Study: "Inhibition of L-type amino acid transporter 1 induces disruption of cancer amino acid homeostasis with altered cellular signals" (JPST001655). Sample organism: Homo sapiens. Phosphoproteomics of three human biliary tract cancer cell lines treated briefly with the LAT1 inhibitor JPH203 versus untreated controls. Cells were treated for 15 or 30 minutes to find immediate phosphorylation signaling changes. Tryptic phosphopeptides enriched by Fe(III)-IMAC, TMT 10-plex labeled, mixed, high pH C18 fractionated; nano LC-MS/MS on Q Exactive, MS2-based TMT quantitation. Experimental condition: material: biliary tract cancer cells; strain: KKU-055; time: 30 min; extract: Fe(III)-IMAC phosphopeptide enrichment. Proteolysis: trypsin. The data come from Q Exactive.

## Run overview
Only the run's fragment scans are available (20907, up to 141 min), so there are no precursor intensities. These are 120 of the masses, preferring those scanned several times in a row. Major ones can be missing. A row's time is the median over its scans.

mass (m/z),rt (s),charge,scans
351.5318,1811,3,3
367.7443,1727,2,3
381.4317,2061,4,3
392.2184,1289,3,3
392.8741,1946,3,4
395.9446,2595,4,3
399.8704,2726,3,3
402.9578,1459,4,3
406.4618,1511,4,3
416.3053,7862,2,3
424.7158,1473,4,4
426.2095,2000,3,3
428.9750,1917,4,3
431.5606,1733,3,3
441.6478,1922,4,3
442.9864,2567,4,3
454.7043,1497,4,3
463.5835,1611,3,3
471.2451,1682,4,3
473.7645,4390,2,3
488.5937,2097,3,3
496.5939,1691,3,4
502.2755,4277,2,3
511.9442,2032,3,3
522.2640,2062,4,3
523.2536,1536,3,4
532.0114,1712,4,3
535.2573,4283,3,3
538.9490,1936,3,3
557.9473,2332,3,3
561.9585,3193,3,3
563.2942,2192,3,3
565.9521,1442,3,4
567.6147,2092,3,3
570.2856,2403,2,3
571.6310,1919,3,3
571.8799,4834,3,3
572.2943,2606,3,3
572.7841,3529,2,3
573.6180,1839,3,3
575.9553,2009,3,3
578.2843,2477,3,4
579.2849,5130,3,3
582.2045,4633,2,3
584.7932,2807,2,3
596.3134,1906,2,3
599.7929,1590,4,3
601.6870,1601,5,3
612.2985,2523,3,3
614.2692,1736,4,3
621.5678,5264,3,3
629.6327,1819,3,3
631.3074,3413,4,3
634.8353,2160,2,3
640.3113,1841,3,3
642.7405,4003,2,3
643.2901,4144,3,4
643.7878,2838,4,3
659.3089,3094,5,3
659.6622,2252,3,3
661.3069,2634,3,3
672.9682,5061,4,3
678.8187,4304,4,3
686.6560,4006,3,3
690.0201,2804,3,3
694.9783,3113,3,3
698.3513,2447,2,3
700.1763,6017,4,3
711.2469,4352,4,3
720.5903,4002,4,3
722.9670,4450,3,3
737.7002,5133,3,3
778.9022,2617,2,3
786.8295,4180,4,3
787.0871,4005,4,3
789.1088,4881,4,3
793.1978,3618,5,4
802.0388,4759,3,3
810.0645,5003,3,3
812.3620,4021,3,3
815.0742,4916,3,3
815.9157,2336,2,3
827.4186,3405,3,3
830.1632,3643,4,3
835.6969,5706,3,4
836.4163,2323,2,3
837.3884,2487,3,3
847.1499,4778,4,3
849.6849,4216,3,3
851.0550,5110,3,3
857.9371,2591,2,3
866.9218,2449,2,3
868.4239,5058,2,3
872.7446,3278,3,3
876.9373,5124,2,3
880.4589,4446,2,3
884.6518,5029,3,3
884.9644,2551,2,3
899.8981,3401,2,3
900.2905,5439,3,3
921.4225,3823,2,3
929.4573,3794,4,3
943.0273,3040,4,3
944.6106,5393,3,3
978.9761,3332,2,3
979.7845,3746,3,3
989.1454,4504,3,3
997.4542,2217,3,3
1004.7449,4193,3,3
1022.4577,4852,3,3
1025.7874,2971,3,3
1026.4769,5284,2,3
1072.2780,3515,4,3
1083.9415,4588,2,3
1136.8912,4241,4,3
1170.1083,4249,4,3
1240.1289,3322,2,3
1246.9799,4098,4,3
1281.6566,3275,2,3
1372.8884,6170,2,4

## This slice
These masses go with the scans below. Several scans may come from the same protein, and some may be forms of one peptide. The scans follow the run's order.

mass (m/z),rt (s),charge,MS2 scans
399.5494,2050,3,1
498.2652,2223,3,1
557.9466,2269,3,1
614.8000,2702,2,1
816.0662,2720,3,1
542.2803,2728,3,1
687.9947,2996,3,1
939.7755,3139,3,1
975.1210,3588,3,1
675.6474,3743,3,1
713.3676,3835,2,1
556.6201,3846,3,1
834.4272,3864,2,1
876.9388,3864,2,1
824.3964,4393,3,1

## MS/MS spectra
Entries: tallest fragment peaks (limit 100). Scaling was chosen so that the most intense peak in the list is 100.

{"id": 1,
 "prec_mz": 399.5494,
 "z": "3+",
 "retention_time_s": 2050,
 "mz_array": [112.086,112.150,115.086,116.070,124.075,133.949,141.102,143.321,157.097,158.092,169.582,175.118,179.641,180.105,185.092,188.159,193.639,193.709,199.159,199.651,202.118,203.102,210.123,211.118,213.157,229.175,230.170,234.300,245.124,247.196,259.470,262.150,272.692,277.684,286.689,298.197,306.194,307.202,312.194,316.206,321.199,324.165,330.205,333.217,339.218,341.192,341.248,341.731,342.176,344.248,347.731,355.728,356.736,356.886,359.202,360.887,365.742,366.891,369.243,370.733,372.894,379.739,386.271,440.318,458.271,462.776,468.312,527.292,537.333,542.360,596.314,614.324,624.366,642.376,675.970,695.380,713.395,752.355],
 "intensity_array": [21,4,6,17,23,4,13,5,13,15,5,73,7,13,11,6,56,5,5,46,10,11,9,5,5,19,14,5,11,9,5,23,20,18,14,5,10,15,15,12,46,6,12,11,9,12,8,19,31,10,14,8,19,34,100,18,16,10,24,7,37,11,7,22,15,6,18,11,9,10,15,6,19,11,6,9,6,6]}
Top hit: [+229.1629]-RVSS[+79.9663]VPSR, probability 85%; else [+229.1629]-RVS[+79.9663]SVPSR, probability 15%
Protein: Plakophilin-4 (PKP4, Q99569)
Peak annotations (top candidate):
* 112.086 = imm R-NH3
* 157.097 = PS-CO internal
* 158.092 = y1-NH3+
* 175.118 = y1+
* 180.105 = y3++
* 185.092 = PS internal
* 193.639 = b1++
* 230.170 = whole tag
* 245.124 = y2-NH3+
* 262.150 = y2+
* 277.684 = b3-H2O++
* 286.689 = b3++
* 321.199 = b4-H3PO4++
* 341.192 = y3-H2O+
* 342.176 = y3-NH3+
* 359.202 = y3+
* 366.891 = parent-H3PO4+++
* 370.733 = b5-H3PO4++
* 386.271 = b1+
* 458.271 = y4+
* 462.776 = b7-H3PO4++
* 468.312 = b2-NH3+
* 527.292 = y5-H3PO4+
* 614.324 = y6-H3PO4+
* 713.395 = y7-H3PO4+

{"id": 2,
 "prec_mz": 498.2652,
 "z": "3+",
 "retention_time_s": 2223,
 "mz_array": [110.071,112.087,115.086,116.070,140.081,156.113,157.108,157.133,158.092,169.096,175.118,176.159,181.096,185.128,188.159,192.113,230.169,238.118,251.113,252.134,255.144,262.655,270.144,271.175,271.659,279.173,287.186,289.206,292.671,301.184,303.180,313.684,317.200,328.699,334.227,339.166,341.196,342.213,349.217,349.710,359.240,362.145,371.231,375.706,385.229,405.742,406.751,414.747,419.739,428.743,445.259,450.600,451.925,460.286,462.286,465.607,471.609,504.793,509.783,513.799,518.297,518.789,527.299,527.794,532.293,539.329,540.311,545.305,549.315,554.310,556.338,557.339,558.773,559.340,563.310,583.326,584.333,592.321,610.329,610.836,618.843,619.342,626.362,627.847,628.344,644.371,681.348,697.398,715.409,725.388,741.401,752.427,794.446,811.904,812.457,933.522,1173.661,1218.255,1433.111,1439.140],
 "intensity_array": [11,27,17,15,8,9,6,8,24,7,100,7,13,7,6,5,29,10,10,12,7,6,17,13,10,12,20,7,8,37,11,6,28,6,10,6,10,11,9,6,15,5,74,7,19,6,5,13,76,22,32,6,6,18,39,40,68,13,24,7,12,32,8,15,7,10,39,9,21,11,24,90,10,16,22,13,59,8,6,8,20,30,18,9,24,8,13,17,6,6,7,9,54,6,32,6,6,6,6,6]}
Top hit: [+229.1629]-SQRPAS[+79.9663]PTAIR, probability 99%
Protein: Plakophilin-4 (PKP4, Q99569)
Peak annotations:
* 112.087 = imm R-NH3
* 157.108 = y1-H2O+
* 157.133 = AI-CO internal
* 158.092 = y1-NH3+
* 169.096 = PA internal
* 175.118 = y1+
* 185.128 = AI internal
* 230.169 = whole tag
* 252.134 = PTA-H2O internal
* 270.144 = PTA internal
* 271.175 = y2-NH3+
* 279.173 = y5++
* 289.206 = a1+
* 292.671 = b3-NH3++
* 301.184 = b3++
* 313.684 = y6-H3PO4++
* 317.200 = b1+
* 341.196 = b4-NH3++
* 342.213 = y3-NH3+
* 349.710 = b4++
* 359.240 = y3+
* 385.229 = b5++
* 419.739 = b6-H3PO4++
* 445.259 = b2+
* 460.286 = y4+
* 465.607 = parent-H3PO4+++
* 518.789 = b8-H3PO4++
* 539.329 = y5-H2O+
* 540.311 = y5-NH3+
* 554.310 = b9-H3PO4++
* 557.339 = y5+
* 558.773 = b8-H2O++
* 584.333 = b3-NH3+
* 626.362 = y6-H3PO4+
* 697.398 = y7-H3PO4+
* 752.427 = b5-NH3+
* 794.446 = y8-H3PO4+

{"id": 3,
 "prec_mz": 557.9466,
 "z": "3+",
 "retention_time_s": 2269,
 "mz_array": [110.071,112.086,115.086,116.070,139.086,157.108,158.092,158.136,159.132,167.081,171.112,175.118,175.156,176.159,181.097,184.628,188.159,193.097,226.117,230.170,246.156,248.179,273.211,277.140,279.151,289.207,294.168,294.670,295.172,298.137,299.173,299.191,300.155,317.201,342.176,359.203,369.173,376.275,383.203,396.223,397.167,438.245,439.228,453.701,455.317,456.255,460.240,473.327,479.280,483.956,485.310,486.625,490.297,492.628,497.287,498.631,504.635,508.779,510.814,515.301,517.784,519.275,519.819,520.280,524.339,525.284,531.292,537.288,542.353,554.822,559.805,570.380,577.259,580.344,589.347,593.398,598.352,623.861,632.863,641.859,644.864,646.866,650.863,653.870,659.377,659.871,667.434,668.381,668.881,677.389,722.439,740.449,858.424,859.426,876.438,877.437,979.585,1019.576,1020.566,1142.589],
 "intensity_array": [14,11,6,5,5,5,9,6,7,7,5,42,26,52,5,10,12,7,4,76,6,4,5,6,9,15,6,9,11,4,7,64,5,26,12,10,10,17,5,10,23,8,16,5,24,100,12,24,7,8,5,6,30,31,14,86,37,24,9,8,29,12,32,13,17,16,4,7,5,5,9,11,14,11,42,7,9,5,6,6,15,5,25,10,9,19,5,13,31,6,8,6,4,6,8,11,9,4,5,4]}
Top hit: [+229.1629]-S[+79.9663]PTPK[+229.1629]S[+79.9663]PPSR, probability 98%
Protein: Alpha-parvin (PARVA, Q9NVD7)
Peak annotations:
* 112.086 = imm R-NH3
* 157.108 = y1-H2O+
* 158.092 = y1-NH3+
* 175.118 = y1+
* 230.170 = whole tag
* 342.176 = y3-NH3+
* 359.203 = y3+
* 369.173 = a1+
* 397.167 = b1+
* 438.245 = y4-H2O+
* 439.228 = y4-NH3+
* 456.255 = y4+
* 490.297 = y7-H3PO4++
* 497.287 = b3-H3PO4+
* 559.805 = b6-H3PO4++
* 577.259 = b3-H2O+
* 589.347 = y9-H3PO4++
* 979.585 = y7-H3PO4+

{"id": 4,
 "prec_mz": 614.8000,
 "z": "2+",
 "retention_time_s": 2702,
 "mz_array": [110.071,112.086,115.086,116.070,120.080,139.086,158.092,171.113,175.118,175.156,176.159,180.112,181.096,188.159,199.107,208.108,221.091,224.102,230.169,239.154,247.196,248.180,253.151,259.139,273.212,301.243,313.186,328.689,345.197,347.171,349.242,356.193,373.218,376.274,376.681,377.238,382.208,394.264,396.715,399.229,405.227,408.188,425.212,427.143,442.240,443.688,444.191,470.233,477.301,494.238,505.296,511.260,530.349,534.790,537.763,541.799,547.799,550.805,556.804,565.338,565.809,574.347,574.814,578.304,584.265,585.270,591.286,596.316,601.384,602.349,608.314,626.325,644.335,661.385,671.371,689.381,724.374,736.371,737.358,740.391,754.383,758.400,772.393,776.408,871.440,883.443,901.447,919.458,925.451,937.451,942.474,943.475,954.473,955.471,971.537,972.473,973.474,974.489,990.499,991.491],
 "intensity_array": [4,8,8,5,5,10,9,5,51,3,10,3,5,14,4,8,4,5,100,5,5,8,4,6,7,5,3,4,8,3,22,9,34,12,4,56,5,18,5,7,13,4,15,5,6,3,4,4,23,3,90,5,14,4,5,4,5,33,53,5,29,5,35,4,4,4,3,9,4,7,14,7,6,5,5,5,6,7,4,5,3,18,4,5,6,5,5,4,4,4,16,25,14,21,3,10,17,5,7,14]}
Top hit: [+229.1629]-FQPSS[+79.9663]PTR, probability 98%
Protein: General transcription factor 3C polypeptide 2 (GTF3C2, Q8WUA4)
Peak annotations:
* 112.086 = imm R-NH3
* 120.080 = imm F
* 158.092 = y1-NH3+
* 175.118 = y1+
* 230.169 = whole tag
* 259.139 = y2-NH3+
* 349.242 = a1+
* 356.193 = y3-NH3+
* 373.218 = y3+
* 377.238 = b1+
* 442.240 = y4-H3PO4+
* 477.301 = a2+
* 505.296 = b2+
* 565.809 = parent-H3PO4++
* 574.347 = a3+
* 602.349 = b3+
* 626.325 = y6-H3PO4+
* 661.385 = a4+
* 671.371 = b4-H2O+
* 689.381 = b4+
* 754.383 = y7-H3PO4+
* 758.400 = b5-H3PO4+

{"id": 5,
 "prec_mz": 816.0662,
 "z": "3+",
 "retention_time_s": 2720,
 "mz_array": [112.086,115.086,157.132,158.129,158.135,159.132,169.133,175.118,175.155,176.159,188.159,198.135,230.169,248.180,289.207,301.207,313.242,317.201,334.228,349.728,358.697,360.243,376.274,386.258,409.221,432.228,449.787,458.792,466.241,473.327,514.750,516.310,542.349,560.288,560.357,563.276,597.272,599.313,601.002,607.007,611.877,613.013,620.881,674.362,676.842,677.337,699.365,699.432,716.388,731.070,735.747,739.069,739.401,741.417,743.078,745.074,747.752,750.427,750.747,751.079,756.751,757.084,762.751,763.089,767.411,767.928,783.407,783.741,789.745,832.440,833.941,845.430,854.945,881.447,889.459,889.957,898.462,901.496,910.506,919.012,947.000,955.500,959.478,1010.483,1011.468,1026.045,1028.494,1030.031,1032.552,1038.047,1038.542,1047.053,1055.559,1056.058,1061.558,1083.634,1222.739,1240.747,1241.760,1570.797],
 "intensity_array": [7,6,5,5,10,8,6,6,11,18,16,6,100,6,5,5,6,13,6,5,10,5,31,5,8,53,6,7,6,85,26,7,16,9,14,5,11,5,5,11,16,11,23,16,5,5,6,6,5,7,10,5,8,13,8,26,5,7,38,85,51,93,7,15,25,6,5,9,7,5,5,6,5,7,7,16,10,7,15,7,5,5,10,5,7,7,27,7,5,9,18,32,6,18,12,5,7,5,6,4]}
Top hit: [+229.1629]-SDQRENS[+79.9663]PVQS[+79.9663]IRSPK[+229.1629], probability 50%; else [+229.1629]-SDQRENS[+79.9663]PVQSIRS[+79.9663]PK[+229.1629], probability 45%
Protein: Treslin (TICRR, Q7Z2Z1)
Peak annotations (top candidate):
* 112.086 = imm R-NH3
* 230.169 = whole tag
* 289.207 = a1+
* 317.201 = b1+
* 349.728 = y4-H2O++
* 358.697 = b4++
* 376.274 = y1+
* 432.228 = b2+
* 449.787 = y6-H3PO4++
* 473.327 = y2+
* 514.750 = b7-H3PO4++
* 542.349 = y3-H2O+
* 560.288 = b3+
* 560.357 = y3+
* 563.276 = b8-H3PO4++
* 611.877 = y9-H3PO4++
* 676.842 = b10-H3PO4++
* 677.337 = b10-H3PO4++ M+1
* 699.365 = b4-NH3+
* 699.432 = y4-NH3+
* 716.388 = b4+
* 783.407 = parent-H3PO4+++
* 783.741 = parent-H3PO4+++ M+1
* 845.430 = b5+
* 959.478 = b6+
* 1028.494 = b7-H3PO4+
* 1222.739 = y9-H3PO4+

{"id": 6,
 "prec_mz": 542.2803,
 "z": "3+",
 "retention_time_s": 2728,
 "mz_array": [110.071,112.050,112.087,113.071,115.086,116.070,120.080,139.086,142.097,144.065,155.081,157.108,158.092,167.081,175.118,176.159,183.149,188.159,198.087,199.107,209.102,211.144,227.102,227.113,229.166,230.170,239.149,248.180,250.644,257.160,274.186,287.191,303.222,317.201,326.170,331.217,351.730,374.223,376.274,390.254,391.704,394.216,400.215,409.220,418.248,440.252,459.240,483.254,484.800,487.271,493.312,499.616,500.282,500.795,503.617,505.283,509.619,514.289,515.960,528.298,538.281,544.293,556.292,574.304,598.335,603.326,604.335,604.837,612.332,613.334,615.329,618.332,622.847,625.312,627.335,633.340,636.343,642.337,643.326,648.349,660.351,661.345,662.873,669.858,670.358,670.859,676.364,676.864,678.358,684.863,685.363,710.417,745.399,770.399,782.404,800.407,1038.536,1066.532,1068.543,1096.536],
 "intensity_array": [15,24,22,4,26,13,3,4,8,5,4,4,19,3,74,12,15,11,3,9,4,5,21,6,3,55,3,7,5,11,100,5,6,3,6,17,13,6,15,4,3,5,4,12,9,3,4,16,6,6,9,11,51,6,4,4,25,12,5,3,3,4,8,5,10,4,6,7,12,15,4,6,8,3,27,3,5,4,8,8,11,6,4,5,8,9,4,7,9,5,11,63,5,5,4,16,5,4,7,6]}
Top hit: [+229.1629]-TSSSS[+79.9663]RPLPEVR, probability 50%; else [+229.1629]-TSSS[+79.9663]SRPLPEVR, probability 40%; else [+229.1629]-TSS[+79.9663]SSRPLPEVR, probability 5%
Protein: SH3 and PX domain-containing protein 2B (SH3PXD2B, A1X283)
Peak annotations (top candidate):
* 112.087 = imm R-NH3
* 157.108 = y1-H2O+
* 158.092 = y1-NH3+
* 175.118 = y1+
* 183.149 = PL-CO internal
* 199.107 = PE-CO internal
* 211.144 = PL internal
* 227.102 = PE internal
* 230.170 = whole tag
* 250.644 = y4++
* 257.160 = y2-NH3+
* 274.186 = y2+
* 303.222 = a1+
* 326.170 = PEV internal
* 331.217 = b1+
* 390.254 = a2+
* 409.220 = b6-H3PO4++
* 418.248 = b2+
* 483.254 = y4-NH3+
* 487.271 = b3-H2O+
* 500.282 = y4+
* 505.283 = b3+
* 509.619 = parent-H3PO4+++
* 514.289 = b8-H3PO4++
* 574.304 = b4-H2O+
* 627.335 = b10-H3PO4++
* 676.864 = b11-H3PO4++
* 710.417 = y6+

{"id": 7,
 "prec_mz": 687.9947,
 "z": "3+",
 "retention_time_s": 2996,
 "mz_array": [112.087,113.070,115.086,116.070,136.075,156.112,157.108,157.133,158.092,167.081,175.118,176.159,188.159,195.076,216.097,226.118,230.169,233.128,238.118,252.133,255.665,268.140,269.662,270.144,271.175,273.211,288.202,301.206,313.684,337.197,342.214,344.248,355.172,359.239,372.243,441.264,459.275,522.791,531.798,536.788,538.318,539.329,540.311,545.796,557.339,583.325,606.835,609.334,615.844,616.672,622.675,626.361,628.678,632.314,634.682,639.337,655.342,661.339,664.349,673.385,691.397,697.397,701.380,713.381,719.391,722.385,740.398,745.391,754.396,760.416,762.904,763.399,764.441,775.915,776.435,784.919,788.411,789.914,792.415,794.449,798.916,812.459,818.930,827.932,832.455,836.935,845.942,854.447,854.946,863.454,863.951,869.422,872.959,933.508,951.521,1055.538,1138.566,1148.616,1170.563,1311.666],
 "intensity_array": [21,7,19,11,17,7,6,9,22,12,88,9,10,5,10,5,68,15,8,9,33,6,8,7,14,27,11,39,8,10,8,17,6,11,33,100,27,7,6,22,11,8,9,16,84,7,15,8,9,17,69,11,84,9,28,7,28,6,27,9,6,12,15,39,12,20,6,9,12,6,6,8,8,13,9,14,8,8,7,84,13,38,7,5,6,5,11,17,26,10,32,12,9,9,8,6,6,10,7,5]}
Compared with scan 2, this peptide measures about 569.19 Da heavier. The peaks in common include scan 2's y1+, y3+ and y5+.
Top hit: [+229.1629]-AAS[+79.9663]PYSQRPAS[+79.9663]PTAIR, probability 98%
Protein: Plakophilin-4 (PKP4, Q99569)
Peak annotations:
* 112.087 = imm R-NH3
* 136.075 = imm Y
* 157.108 = y1-H2O+
* 158.092 = y1-NH3+
* 175.118 = y1+
* 216.097 = SQ internal
* 230.169 = whole tag
* 252.133 = PTA-H2O internal
* 270.144 = PTA internal
* 271.175 = y2-NH3+
* 273.211 = a1+
* 288.202 = y2+
* 301.206 = b1+
* 313.684 = y6-H3PO4++
* 342.214 = y3-NH3+
* 344.248 = a2+
* 359.239 = y3+
* 372.243 = b2+
* 441.264 = b3-H3PO4+
* 536.788 = b8-H3PO4++
* 538.318 = b4-H3PO4+
* 539.329 = y5-H2O+
* 540.311 = y5-NH3+
* 557.339 = y5+
* 583.325 = y11-H3PO4++
* 626.361 = y6-H3PO4+
* 632.314 = y11++
* 697.397 = y7-H3PO4+
* 701.380 = b5-H3PO4+
* 713.381 = y13-H3PO4++
* 788.411 = b6-H3PO4+
* 794.449 = y8-H3PO4+

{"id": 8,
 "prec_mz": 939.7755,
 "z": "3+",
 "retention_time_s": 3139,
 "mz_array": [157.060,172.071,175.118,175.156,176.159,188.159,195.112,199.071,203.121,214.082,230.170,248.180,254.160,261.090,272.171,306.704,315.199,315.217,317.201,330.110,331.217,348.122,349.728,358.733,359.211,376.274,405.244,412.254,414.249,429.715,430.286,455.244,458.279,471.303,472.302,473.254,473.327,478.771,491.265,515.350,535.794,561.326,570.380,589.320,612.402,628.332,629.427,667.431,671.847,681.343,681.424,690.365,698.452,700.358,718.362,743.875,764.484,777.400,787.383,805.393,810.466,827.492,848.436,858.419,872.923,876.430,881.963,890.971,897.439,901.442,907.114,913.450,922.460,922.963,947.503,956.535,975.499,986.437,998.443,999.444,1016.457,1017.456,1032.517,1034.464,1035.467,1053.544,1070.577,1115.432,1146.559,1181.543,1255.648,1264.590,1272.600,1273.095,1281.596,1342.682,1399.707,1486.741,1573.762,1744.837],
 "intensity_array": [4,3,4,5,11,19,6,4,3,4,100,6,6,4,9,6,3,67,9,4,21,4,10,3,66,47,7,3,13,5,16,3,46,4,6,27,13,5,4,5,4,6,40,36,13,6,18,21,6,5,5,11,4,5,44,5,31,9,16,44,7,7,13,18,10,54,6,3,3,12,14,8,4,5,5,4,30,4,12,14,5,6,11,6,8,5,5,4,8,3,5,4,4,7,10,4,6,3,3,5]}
Top hit: [+229.1629]-EVMESAVGNSSGSGQNEES[+79.9663]PRK[+229.1629], probability 99%
Protein: F-box only protein 28 (FBXO28, Q9NVF7)
Peak annotations:
* 172.071 = GN internal
* 230.170 = whole tag
* 254.160 = PR internal
* 261.090 = ME internal
* 306.704 = y3-NH3++
* 315.217 = y3++
* 330.110 = MES-H2O internal
* 331.217 = a1+
* 348.122 = MES internal
* 349.728 = y4-H3PO4++
* 359.211 = b1+
* 376.274 = y1+
* 414.249 = y5-H3PO4++
* 430.286 = a2+
* 458.279 = b2+
* 478.771 = y6-H3PO4++
* 515.350 = y2-NH3+
* 535.794 = y7-H3PO4++
* 561.326 = a3+
* 589.320 = b3+
* 612.402 = y3-NH3+
* 628.332 = y9-H3PO4++
* 629.427 = y3+
* 671.847 = y10-H3PO4++
* 690.365 = a4+
* 698.452 = y4-H3PO4+
* 700.358 = b4-H2O+
* 718.362 = b4+
* 743.875 = y12-H3PO4++
* 777.400 = a5+
* 787.383 = b5-H2O+
* 805.393 = b5+
* 827.492 = y5-H3PO4+
* 848.436 = a6+
* 858.419 = b6-H2O+
* 872.923 = y15-H3PO4++
* 876.430 = b6+
* 907.114 = parent-H3PO4+++
* 922.460 = y16-H3PO4++
* 922.963 = y16-H3PO4++ M+1
* 947.503 = a7+
* 956.535 = y6-H3PO4+
* 975.499 = b7+
* 998.443 = y17-NH3++
* 1032.517 = b8+
* 1070.577 = y7-H3PO4+
* 1146.559 = b9+
* 1255.648 = y9-H3PO4+
* 1342.682 = y10-H3PO4+
* 1399.707 = y11-H3PO4+
* 1486.741 = y12-H3PO4+
* 1573.762 = y13-H3PO4+
* 1744.837 = y15-H3PO4+

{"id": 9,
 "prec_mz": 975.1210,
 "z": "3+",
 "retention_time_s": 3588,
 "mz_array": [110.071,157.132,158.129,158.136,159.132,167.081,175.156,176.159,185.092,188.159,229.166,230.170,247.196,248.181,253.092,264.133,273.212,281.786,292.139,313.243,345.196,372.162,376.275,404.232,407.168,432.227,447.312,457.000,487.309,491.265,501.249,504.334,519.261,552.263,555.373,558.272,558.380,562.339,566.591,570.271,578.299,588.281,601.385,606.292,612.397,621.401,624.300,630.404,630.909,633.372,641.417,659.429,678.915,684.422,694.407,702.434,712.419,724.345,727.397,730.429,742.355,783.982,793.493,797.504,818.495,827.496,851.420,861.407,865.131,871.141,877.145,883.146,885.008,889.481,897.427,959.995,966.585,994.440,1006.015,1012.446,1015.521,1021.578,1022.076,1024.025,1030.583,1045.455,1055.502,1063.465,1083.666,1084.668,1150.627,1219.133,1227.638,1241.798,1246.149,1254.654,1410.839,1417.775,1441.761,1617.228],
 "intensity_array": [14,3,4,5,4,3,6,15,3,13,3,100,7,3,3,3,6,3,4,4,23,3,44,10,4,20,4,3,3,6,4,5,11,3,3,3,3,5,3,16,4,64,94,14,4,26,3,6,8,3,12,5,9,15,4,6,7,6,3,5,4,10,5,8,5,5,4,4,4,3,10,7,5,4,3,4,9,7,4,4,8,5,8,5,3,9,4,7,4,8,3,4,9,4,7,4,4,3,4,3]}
Top hit: [+229.1629]-DSSS[+79.9663]PGHDS[+79.9663]PLDSK[+229.1629]IT[+79.9663]PQK[+229.1629], probability 55%; else [+229.1629]-DSSS[+79.9663]PGHDS[+79.9663]PLDS[+79.9663]K[+229.1629]ITPQK[+229.1629], probability 40%
Protein: Treslin (TICRR, Q7Z2Z1)
Peak annotations (top candidate):
* 110.071 = imm H
* 230.170 = whole tag
* 253.092 = HD internal
* 292.139 = PGH internal
* 345.196 = b1+
* 376.275 = y1+
* 404.232 = a2+
* 407.168 = PGHD internal
* 432.227 = b2+
* 487.309 = y2-NH3+
* 491.265 = a3+
* 501.249 = b3-H2O+
* 504.334 = y2+
* 519.261 = b3+
* 558.380 = SK[+229.1629]I internal
* 588.281 = b4-H3PO4+
* 601.385 = y3+
* 621.401 = y7-H3PO4++
* 678.915 = y8-H3PO4++
* 684.422 = y4-H3PO4+
* 742.355 = b6-H3PO4+
* 783.982 = y10-H3PO4++
* 797.504 = y5-H3PO4+
* 994.440 = b8-H3PO4+
* 1241.798 = y7-H3PO4+

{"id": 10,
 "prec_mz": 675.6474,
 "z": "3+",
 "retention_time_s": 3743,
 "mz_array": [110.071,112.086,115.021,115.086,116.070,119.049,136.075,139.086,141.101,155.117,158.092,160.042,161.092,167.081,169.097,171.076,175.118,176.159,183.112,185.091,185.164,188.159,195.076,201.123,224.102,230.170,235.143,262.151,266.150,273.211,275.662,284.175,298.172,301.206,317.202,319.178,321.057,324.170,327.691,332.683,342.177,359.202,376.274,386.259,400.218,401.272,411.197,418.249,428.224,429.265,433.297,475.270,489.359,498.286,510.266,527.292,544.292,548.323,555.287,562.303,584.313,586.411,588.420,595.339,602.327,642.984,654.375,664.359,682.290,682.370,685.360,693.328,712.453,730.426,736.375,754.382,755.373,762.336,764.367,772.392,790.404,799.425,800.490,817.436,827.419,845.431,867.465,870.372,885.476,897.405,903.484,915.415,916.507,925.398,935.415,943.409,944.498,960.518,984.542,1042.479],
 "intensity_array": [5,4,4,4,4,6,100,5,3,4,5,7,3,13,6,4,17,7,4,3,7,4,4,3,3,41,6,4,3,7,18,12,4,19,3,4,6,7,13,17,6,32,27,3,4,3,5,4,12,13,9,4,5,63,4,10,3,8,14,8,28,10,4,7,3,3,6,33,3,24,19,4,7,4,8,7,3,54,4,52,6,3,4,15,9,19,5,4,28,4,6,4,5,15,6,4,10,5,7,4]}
Top hit: [+229.1629]-AQS[+79.9663]PSYVISTGVS[+79.9663]PSR, probability 99%
Protein: Plakophilin-4 (PKP4, Q99569)
Peak annotations:
* 112.086 = imm R-NH3
* 136.075 = imm Y
* 158.092 = y1-NH3+
* 167.081 = PS-H2O internal
* 175.118 = y1+
* 183.112 = IS-H2O internal
* 185.091 = PS internal
* 201.123 = IS internal
* 230.170 = whole tag
* 262.151 = y2+
* 273.211 = a1+
* 301.206 = b1+
* 342.177 = y3-NH3+
* 359.202 = y3+
* 401.272 = a2+
* 428.224 = y4-H3PO4+
* 429.265 = b2+
* 498.286 = b3-H3PO4+
* 527.292 = y5-H3PO4+
* 584.313 = y6-H3PO4+
* 595.339 = b4-H3PO4+
* 642.984 = parent-H3PO4+++
* 682.290 = y6+
* 682.370 = b5-H3PO4+
* 685.360 = y7-H3PO4+
* 762.336 = b5-H2O+
* 772.392 = y8-H3PO4+
* 845.431 = b6-H3PO4+
* 870.372 = y8+
* 885.476 = y9-H3PO4+
* 915.415 = a6+
* 925.398 = b6-H2O+
* 943.409 = b6+
* 944.498 = b7-H3PO4+
* 984.542 = y10-H3PO4+
* 1042.479 = b7+

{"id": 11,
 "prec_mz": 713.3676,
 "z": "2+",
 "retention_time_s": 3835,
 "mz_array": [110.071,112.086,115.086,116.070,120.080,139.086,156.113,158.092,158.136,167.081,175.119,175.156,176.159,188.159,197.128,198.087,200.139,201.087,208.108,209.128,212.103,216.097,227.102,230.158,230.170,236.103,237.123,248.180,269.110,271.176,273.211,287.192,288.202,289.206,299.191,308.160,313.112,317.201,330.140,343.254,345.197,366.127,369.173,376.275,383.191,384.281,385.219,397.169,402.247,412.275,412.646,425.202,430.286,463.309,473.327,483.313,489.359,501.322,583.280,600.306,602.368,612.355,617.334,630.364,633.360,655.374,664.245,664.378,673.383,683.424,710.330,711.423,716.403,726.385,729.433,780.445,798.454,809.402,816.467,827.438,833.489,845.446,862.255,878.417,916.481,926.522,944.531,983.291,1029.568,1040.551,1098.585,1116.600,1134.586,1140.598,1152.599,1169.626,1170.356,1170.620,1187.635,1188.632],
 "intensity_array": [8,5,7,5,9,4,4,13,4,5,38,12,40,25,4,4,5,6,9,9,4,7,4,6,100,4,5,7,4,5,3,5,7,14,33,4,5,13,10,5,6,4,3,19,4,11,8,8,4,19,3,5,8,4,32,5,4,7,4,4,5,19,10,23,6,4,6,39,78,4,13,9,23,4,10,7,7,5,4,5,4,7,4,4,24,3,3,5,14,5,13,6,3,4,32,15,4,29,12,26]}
Top hit: [+229.1629]-S[+79.9663]IAEVSQNLR, probability 99%
Protein: Treslin (TICRR, Q7Z2Z1)
Peak annotations:
* 112.086 = imm R-NH3
* 158.092 = y1-NH3+
* 175.119 = y1+
* 230.170 = whole tag
* 271.176 = y2-NH3+
* 288.202 = y2+
* 330.140 = SQN internal
* 369.173 = a1+
* 385.219 = y3-NH3+
* 397.169 = b1+
* 402.247 = y3+
* 412.275 = b2-H3PO4+
* 483.313 = b3-H3PO4+
* 600.306 = y5-NH3+
* 612.355 = b4-H3PO4+
* 617.334 = y5+
* 664.378 = parent-H3PO4++
* 710.330 = b4+
* 711.423 = b5-H3PO4+
* 716.403 = y6+
* 798.454 = b6-H3PO4+
* 809.402 = b5+
* 827.438 = y7-H2O+
* 845.446 = y7+
* 878.417 = b6-H2O+
* 916.481 = y8+
* 1029.568 = y9+
* 1040.551 = b8-H3PO4+

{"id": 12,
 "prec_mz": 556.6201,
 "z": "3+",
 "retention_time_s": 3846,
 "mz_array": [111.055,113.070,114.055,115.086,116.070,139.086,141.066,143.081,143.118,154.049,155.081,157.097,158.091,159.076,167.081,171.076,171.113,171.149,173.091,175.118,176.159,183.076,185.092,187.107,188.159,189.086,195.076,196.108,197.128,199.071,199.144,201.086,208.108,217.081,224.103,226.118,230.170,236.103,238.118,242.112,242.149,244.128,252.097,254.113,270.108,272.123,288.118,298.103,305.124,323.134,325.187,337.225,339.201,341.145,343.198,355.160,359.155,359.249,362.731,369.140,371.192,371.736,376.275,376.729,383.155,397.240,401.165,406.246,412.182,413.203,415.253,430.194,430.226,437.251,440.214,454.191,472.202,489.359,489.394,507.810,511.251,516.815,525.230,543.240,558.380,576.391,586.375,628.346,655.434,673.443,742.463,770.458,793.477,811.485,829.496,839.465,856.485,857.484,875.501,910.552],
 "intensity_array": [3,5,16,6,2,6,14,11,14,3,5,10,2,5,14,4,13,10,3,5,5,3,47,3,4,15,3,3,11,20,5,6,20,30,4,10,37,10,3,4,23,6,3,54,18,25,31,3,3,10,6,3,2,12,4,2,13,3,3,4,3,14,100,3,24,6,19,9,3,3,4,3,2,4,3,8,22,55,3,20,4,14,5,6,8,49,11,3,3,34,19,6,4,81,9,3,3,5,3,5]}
Top hit: [+42.0106]-AASEAAVVSS[+79.9663]PSLK[+229.1629], probability 98%
Protein: Pseudouridylate synthase TRUB1 (TRUB1, Q8WWH5)
Peak annotations:
* 114.055 = b1+
* 115.086 = AA-CO internal
* 141.066 = AS-H2O internal
* 143.081 = AA internal
* 143.118 = AV-CO internal
* 157.097 = a2+
* 159.076 = AS internal
* 167.081 = b2-H2O+
* 171.113 = AV internal
* 171.149 = VV-CO internal
* 173.091 = EA-CO internal
* 183.076 = EA-H2O internal
* 185.092 = b2+
* 187.107 = VS internal
* 189.086 = SE-CO internal
* 199.071 = SE-H2O internal
* 199.144 = VV internal
* 201.086 = EA internal
* 217.081 = SE internal
* 230.170 = whole tag
* 242.149 = AAV internal
* 244.128 = a3+
* 254.113 = b3-H2O+
* 270.108 = ASE-H2O internal
* 272.123 = b3+
* 288.118 = ASE internal
* 337.225 = y4++
* 359.155 = ASEA internal
* 359.249 = y1-NH3+
* 371.192 = EAAV internal
* 371.736 = y5-H3PO4++
* 376.275 = y1+
* 383.155 = b4-H2O+
* 401.165 = b4+
* 415.253 = y6-H3PO4++
* 454.191 = b5-H2O+
* 472.202 = b5+
* 489.359 = y2+
* 525.230 = b6-H2O+
* 543.240 = b6+
* 558.380 = y3-H2O+
* 576.391 = y3+
* 655.434 = y4-H2O+
* 673.443 = y4+
* 742.463 = y5-H3PO4+
* 829.496 = y6-H3PO4+

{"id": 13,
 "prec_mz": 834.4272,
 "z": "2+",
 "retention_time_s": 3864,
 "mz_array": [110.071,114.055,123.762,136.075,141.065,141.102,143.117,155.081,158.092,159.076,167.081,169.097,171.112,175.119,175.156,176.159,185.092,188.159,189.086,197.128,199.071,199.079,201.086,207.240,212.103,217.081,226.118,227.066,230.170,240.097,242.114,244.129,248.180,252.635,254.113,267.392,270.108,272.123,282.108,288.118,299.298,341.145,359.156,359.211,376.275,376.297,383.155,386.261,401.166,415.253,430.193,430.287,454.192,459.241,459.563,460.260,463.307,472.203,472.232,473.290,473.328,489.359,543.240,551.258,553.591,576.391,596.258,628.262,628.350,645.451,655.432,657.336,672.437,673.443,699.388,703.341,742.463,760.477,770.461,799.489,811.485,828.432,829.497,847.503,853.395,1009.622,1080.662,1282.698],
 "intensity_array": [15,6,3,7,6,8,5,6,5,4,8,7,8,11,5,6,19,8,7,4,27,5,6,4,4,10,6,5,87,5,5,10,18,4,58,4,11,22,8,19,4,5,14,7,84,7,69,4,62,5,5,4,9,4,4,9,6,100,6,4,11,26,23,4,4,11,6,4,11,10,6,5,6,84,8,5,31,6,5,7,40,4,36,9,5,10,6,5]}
The same neutral mass as scan 12, at another charge and at about the same time. A modification may sit on another residue here, which would move the fragments between the two sites. The peaks in common include scan 12's b3+, b4+, b5+, b6+, y1+, y2+, y3+ and y4+.
Top hit: [+42.0106]-AASEAAVVS[+79.9663]SPSLK[+229.1629], probability 50%; else [+42.0106]-AASEAAVVSS[+79.9663]PSLK[+229.1629], probability 45%
Protein: Pseudouridylate synthase TRUB1 (TRUB1, Q8WWH5)
Peak annotations (top candidate):
* 114.055 = b1+
* 141.065 = AS-H2O internal
* 143.117 = AV-CO internal
* 159.076 = AS internal
* 167.081 = b2-H2O+
* 171.112 = AV internal
* 185.092 = b2+
* 189.086 = SE-CO internal
* 199.071 = SE-H2O internal
* 201.086 = EA internal
* 217.081 = SE internal
* 230.170 = whole tag
* 244.129 = a3+
* 254.113 = b3-H2O+
* 270.108 = ASE-H2O internal
* 272.123 = b3+
* 288.118 = ASE internal
* 359.156 = ASEA internal
* 376.275 = y1+
* 383.155 = b4-H2O+
* 401.166 = b4+
* 454.192 = b5-H2O+
* 472.203 = b5+
* 489.359 = y2+
* 543.240 = b6+
* 576.391 = y3+
* 655.432 = y4-H2O+
* 673.443 = y4+
* 742.463 = y5-H2O+
* 760.477 = y5+
* 829.497 = y6-H3PO4+

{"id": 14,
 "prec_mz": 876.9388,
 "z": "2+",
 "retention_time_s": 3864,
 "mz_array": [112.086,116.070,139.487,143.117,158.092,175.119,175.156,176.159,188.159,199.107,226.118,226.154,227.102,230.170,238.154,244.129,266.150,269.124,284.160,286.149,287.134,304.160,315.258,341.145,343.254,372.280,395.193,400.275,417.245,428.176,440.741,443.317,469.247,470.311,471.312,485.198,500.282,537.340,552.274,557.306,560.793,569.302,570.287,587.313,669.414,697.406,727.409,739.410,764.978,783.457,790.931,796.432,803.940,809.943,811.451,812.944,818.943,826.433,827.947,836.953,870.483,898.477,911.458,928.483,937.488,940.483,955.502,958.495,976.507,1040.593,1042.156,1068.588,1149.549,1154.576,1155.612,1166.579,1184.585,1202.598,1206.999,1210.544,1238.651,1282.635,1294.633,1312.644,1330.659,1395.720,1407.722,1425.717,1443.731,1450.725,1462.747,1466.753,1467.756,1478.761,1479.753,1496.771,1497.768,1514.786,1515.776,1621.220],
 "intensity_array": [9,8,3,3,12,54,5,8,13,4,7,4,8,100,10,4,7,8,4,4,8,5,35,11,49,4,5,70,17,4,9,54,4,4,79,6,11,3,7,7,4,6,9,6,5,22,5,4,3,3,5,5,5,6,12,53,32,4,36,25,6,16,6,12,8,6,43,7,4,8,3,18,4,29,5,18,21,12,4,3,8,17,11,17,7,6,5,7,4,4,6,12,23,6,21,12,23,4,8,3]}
Top hit: [+229.1629]-LGAPENSGIST[+79.9663]LER, probability 98%
Protein: FERM, ARHGEF and pleckstrin domain-containing protein 1 (FARP1, Q9Y4F1)
Peak annotations:
* 112.086 = imm R-NH3
* 158.092 = y1-NH3+
* 175.119 = y1+
* 199.107 = PE-CO internal
* 226.118 = GAP internal
* 227.102 = PE internal
* 230.170 = whole tag
* 286.149 = y2-H2O+
* 287.134 = y2-NH3+
* 304.160 = y2+
* 315.258 = a1+
* 341.145 = PEN internal
* 343.254 = b1+
* 372.280 = a2+
* 400.275 = b2+
* 417.245 = y3+
* 428.176 = PENS internal
* 443.317 = a3+
* 471.312 = b3+
* 485.198 = PENSG internal
* 500.282 = y4-H3PO4+
* 587.313 = y5-H3PO4+
* 669.414 = a5+
* 697.406 = b5+
* 783.457 = a6+
* 811.451 = b6+
* 827.947 = parent-H3PO4++
* 870.483 = a7+
* 898.477 = b7+
* 937.488 = b8-H2O+
* 955.502 = b8+
* 958.495 = y9-H3PO4+
* 1040.593 = a9+
* 1068.588 = b9+
* 1155.612 = b10+
* 1184.585 = y11-H3PO4+
* 1238.651 = b11-H3PO4+
* 1312.644 = y13-H3PO4+

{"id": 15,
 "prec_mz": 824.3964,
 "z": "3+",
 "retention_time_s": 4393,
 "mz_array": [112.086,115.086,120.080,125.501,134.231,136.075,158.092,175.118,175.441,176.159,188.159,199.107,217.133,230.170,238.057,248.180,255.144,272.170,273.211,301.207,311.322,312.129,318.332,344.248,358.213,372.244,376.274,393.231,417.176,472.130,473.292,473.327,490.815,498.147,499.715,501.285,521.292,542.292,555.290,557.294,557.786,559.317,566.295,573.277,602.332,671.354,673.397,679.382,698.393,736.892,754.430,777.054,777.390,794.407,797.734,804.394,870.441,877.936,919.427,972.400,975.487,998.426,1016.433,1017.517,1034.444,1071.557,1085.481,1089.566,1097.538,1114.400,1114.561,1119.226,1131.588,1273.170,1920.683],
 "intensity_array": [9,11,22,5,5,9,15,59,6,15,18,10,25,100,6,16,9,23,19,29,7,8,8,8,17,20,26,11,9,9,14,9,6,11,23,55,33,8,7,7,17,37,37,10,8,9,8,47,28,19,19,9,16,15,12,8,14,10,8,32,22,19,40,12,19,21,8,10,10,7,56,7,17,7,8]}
Top hit: [+229.1629]-AAETS[+79.9663]DDDLIPFGDRPTVSR, probability 95%
Protein: Roquin-1 (RC3H1, Q5TC82)
Peak annotations:
* 112.086 = imm R-NH3
* 120.080 = imm F
* 158.092 = y1-NH3+
* 175.118 = y1+
* 199.107 = PT internal
* 230.170 = whole tag
* 273.211 = a1+
* 301.207 = b1+
* 344.248 = a2+
* 358.213 = y6++
* 372.244 = b2+
* 417.176 = PFGD internal
* 473.292 = a3+
* 501.285 = b3+
* 542.292 = y5-NH3+
* 557.294 = y10-H2O++
* 557.786 = y10-NH3++
* 559.317 = y5+
* 566.295 = y10++
* 573.277 = PFGDR internal
* 602.332 = b4+
* 671.354 = b5-H3PO4+
* 679.382 = y12++
* 698.393 = y6-NH3+
* 736.892 = y13++
* 794.407 = y14++
* 870.441 = y8-NH3+
* 1016.433 = b8-H3PO4+
* 1017.517 = y9-NH3+
* 1114.400 = b8+
* 1114.561 = y10-NH3+
* 1131.588 = y10+

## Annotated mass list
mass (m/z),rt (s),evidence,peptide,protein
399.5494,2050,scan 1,[+229.1629]-RVSS[+79.9663]VPSR (site uncertain),PKP4
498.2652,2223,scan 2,[+229.1629]-SQRPAS[+79.9663]PTAIR,PKP4
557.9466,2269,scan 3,[+229.1629]-S[+79.9663]PTPK[+229.1629]S[+79.9663]PPSR,PARVA
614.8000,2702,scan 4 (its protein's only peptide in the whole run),[+229.1629]-FQPSS[+79.9663]PTR,GTF3C2 (rests on one peptide)
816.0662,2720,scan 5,[+229.1629]-SDQRENS[+79.9663]PVQS[+79.9663]IRSPK[+229.1629] (site uncertain),TICRR
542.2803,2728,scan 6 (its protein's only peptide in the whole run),[+229.1629]-TSSSS[+79.9663]RPLPEVR (site uncertain),SH3PXD2B (rests on one peptide)
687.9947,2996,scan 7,[+229.1629]-AAS[+79.9663]PYSQRPAS[+79.9663]PTAIR,PKP4
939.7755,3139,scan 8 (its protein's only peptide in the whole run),[+229.1629]-EVMESAVGNSSGSGQNEES[+79.9663]PRK[+229.1629],FBXO28 (rests on one peptide)
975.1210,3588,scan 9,[+229.1629]-DSSS[+79.9663]PGHDS[+79.9663]PLDSK[+229.1629]IT[+79.9663]PQK[+229.1629] (site uncertain),TICRR
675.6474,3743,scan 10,[+229.1629]-AQS[+79.9663]PSYVISTGVS[+79.9663]PSR,PKP4
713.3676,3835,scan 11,[+229.1629]-S[+79.9663]IAEVSQNLR,TICRR
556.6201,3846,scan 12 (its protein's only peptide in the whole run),[+42.0106]-AASEAAVVSS[+79.9663]PSLK[+229.1629],TRUB1 (rests on one peptide)
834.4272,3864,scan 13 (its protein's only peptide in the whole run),[+42.0106]-AASEAAVVS[+79.9663]SPSLK[+229.1629] (site uncertain),TRUB1 (rests on one peptide)
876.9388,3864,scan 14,[+229.1629]-LGAPENSGIST[+79.9663]LER,FARP1
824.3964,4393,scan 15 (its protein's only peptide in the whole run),[+229.1629]-AAETS[+79.9663]DDDLIPFGDRPTVSR,RC3H1 (rests on one peptide)

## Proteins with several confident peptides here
- Scans 1, 2, 7 and 10: 4 peptides of Plakophilin-4 (PKP4, Q99569). These scans cover residues 211-234 and 271-286 of its 1192 residues.
- Scans 5, 9 and 11: 3 peptides of Treslin (TICRR, Q7Z2Z1). These scans cover residues 865-874, 1051-1066 and 1159-1177 of its 1910 residues.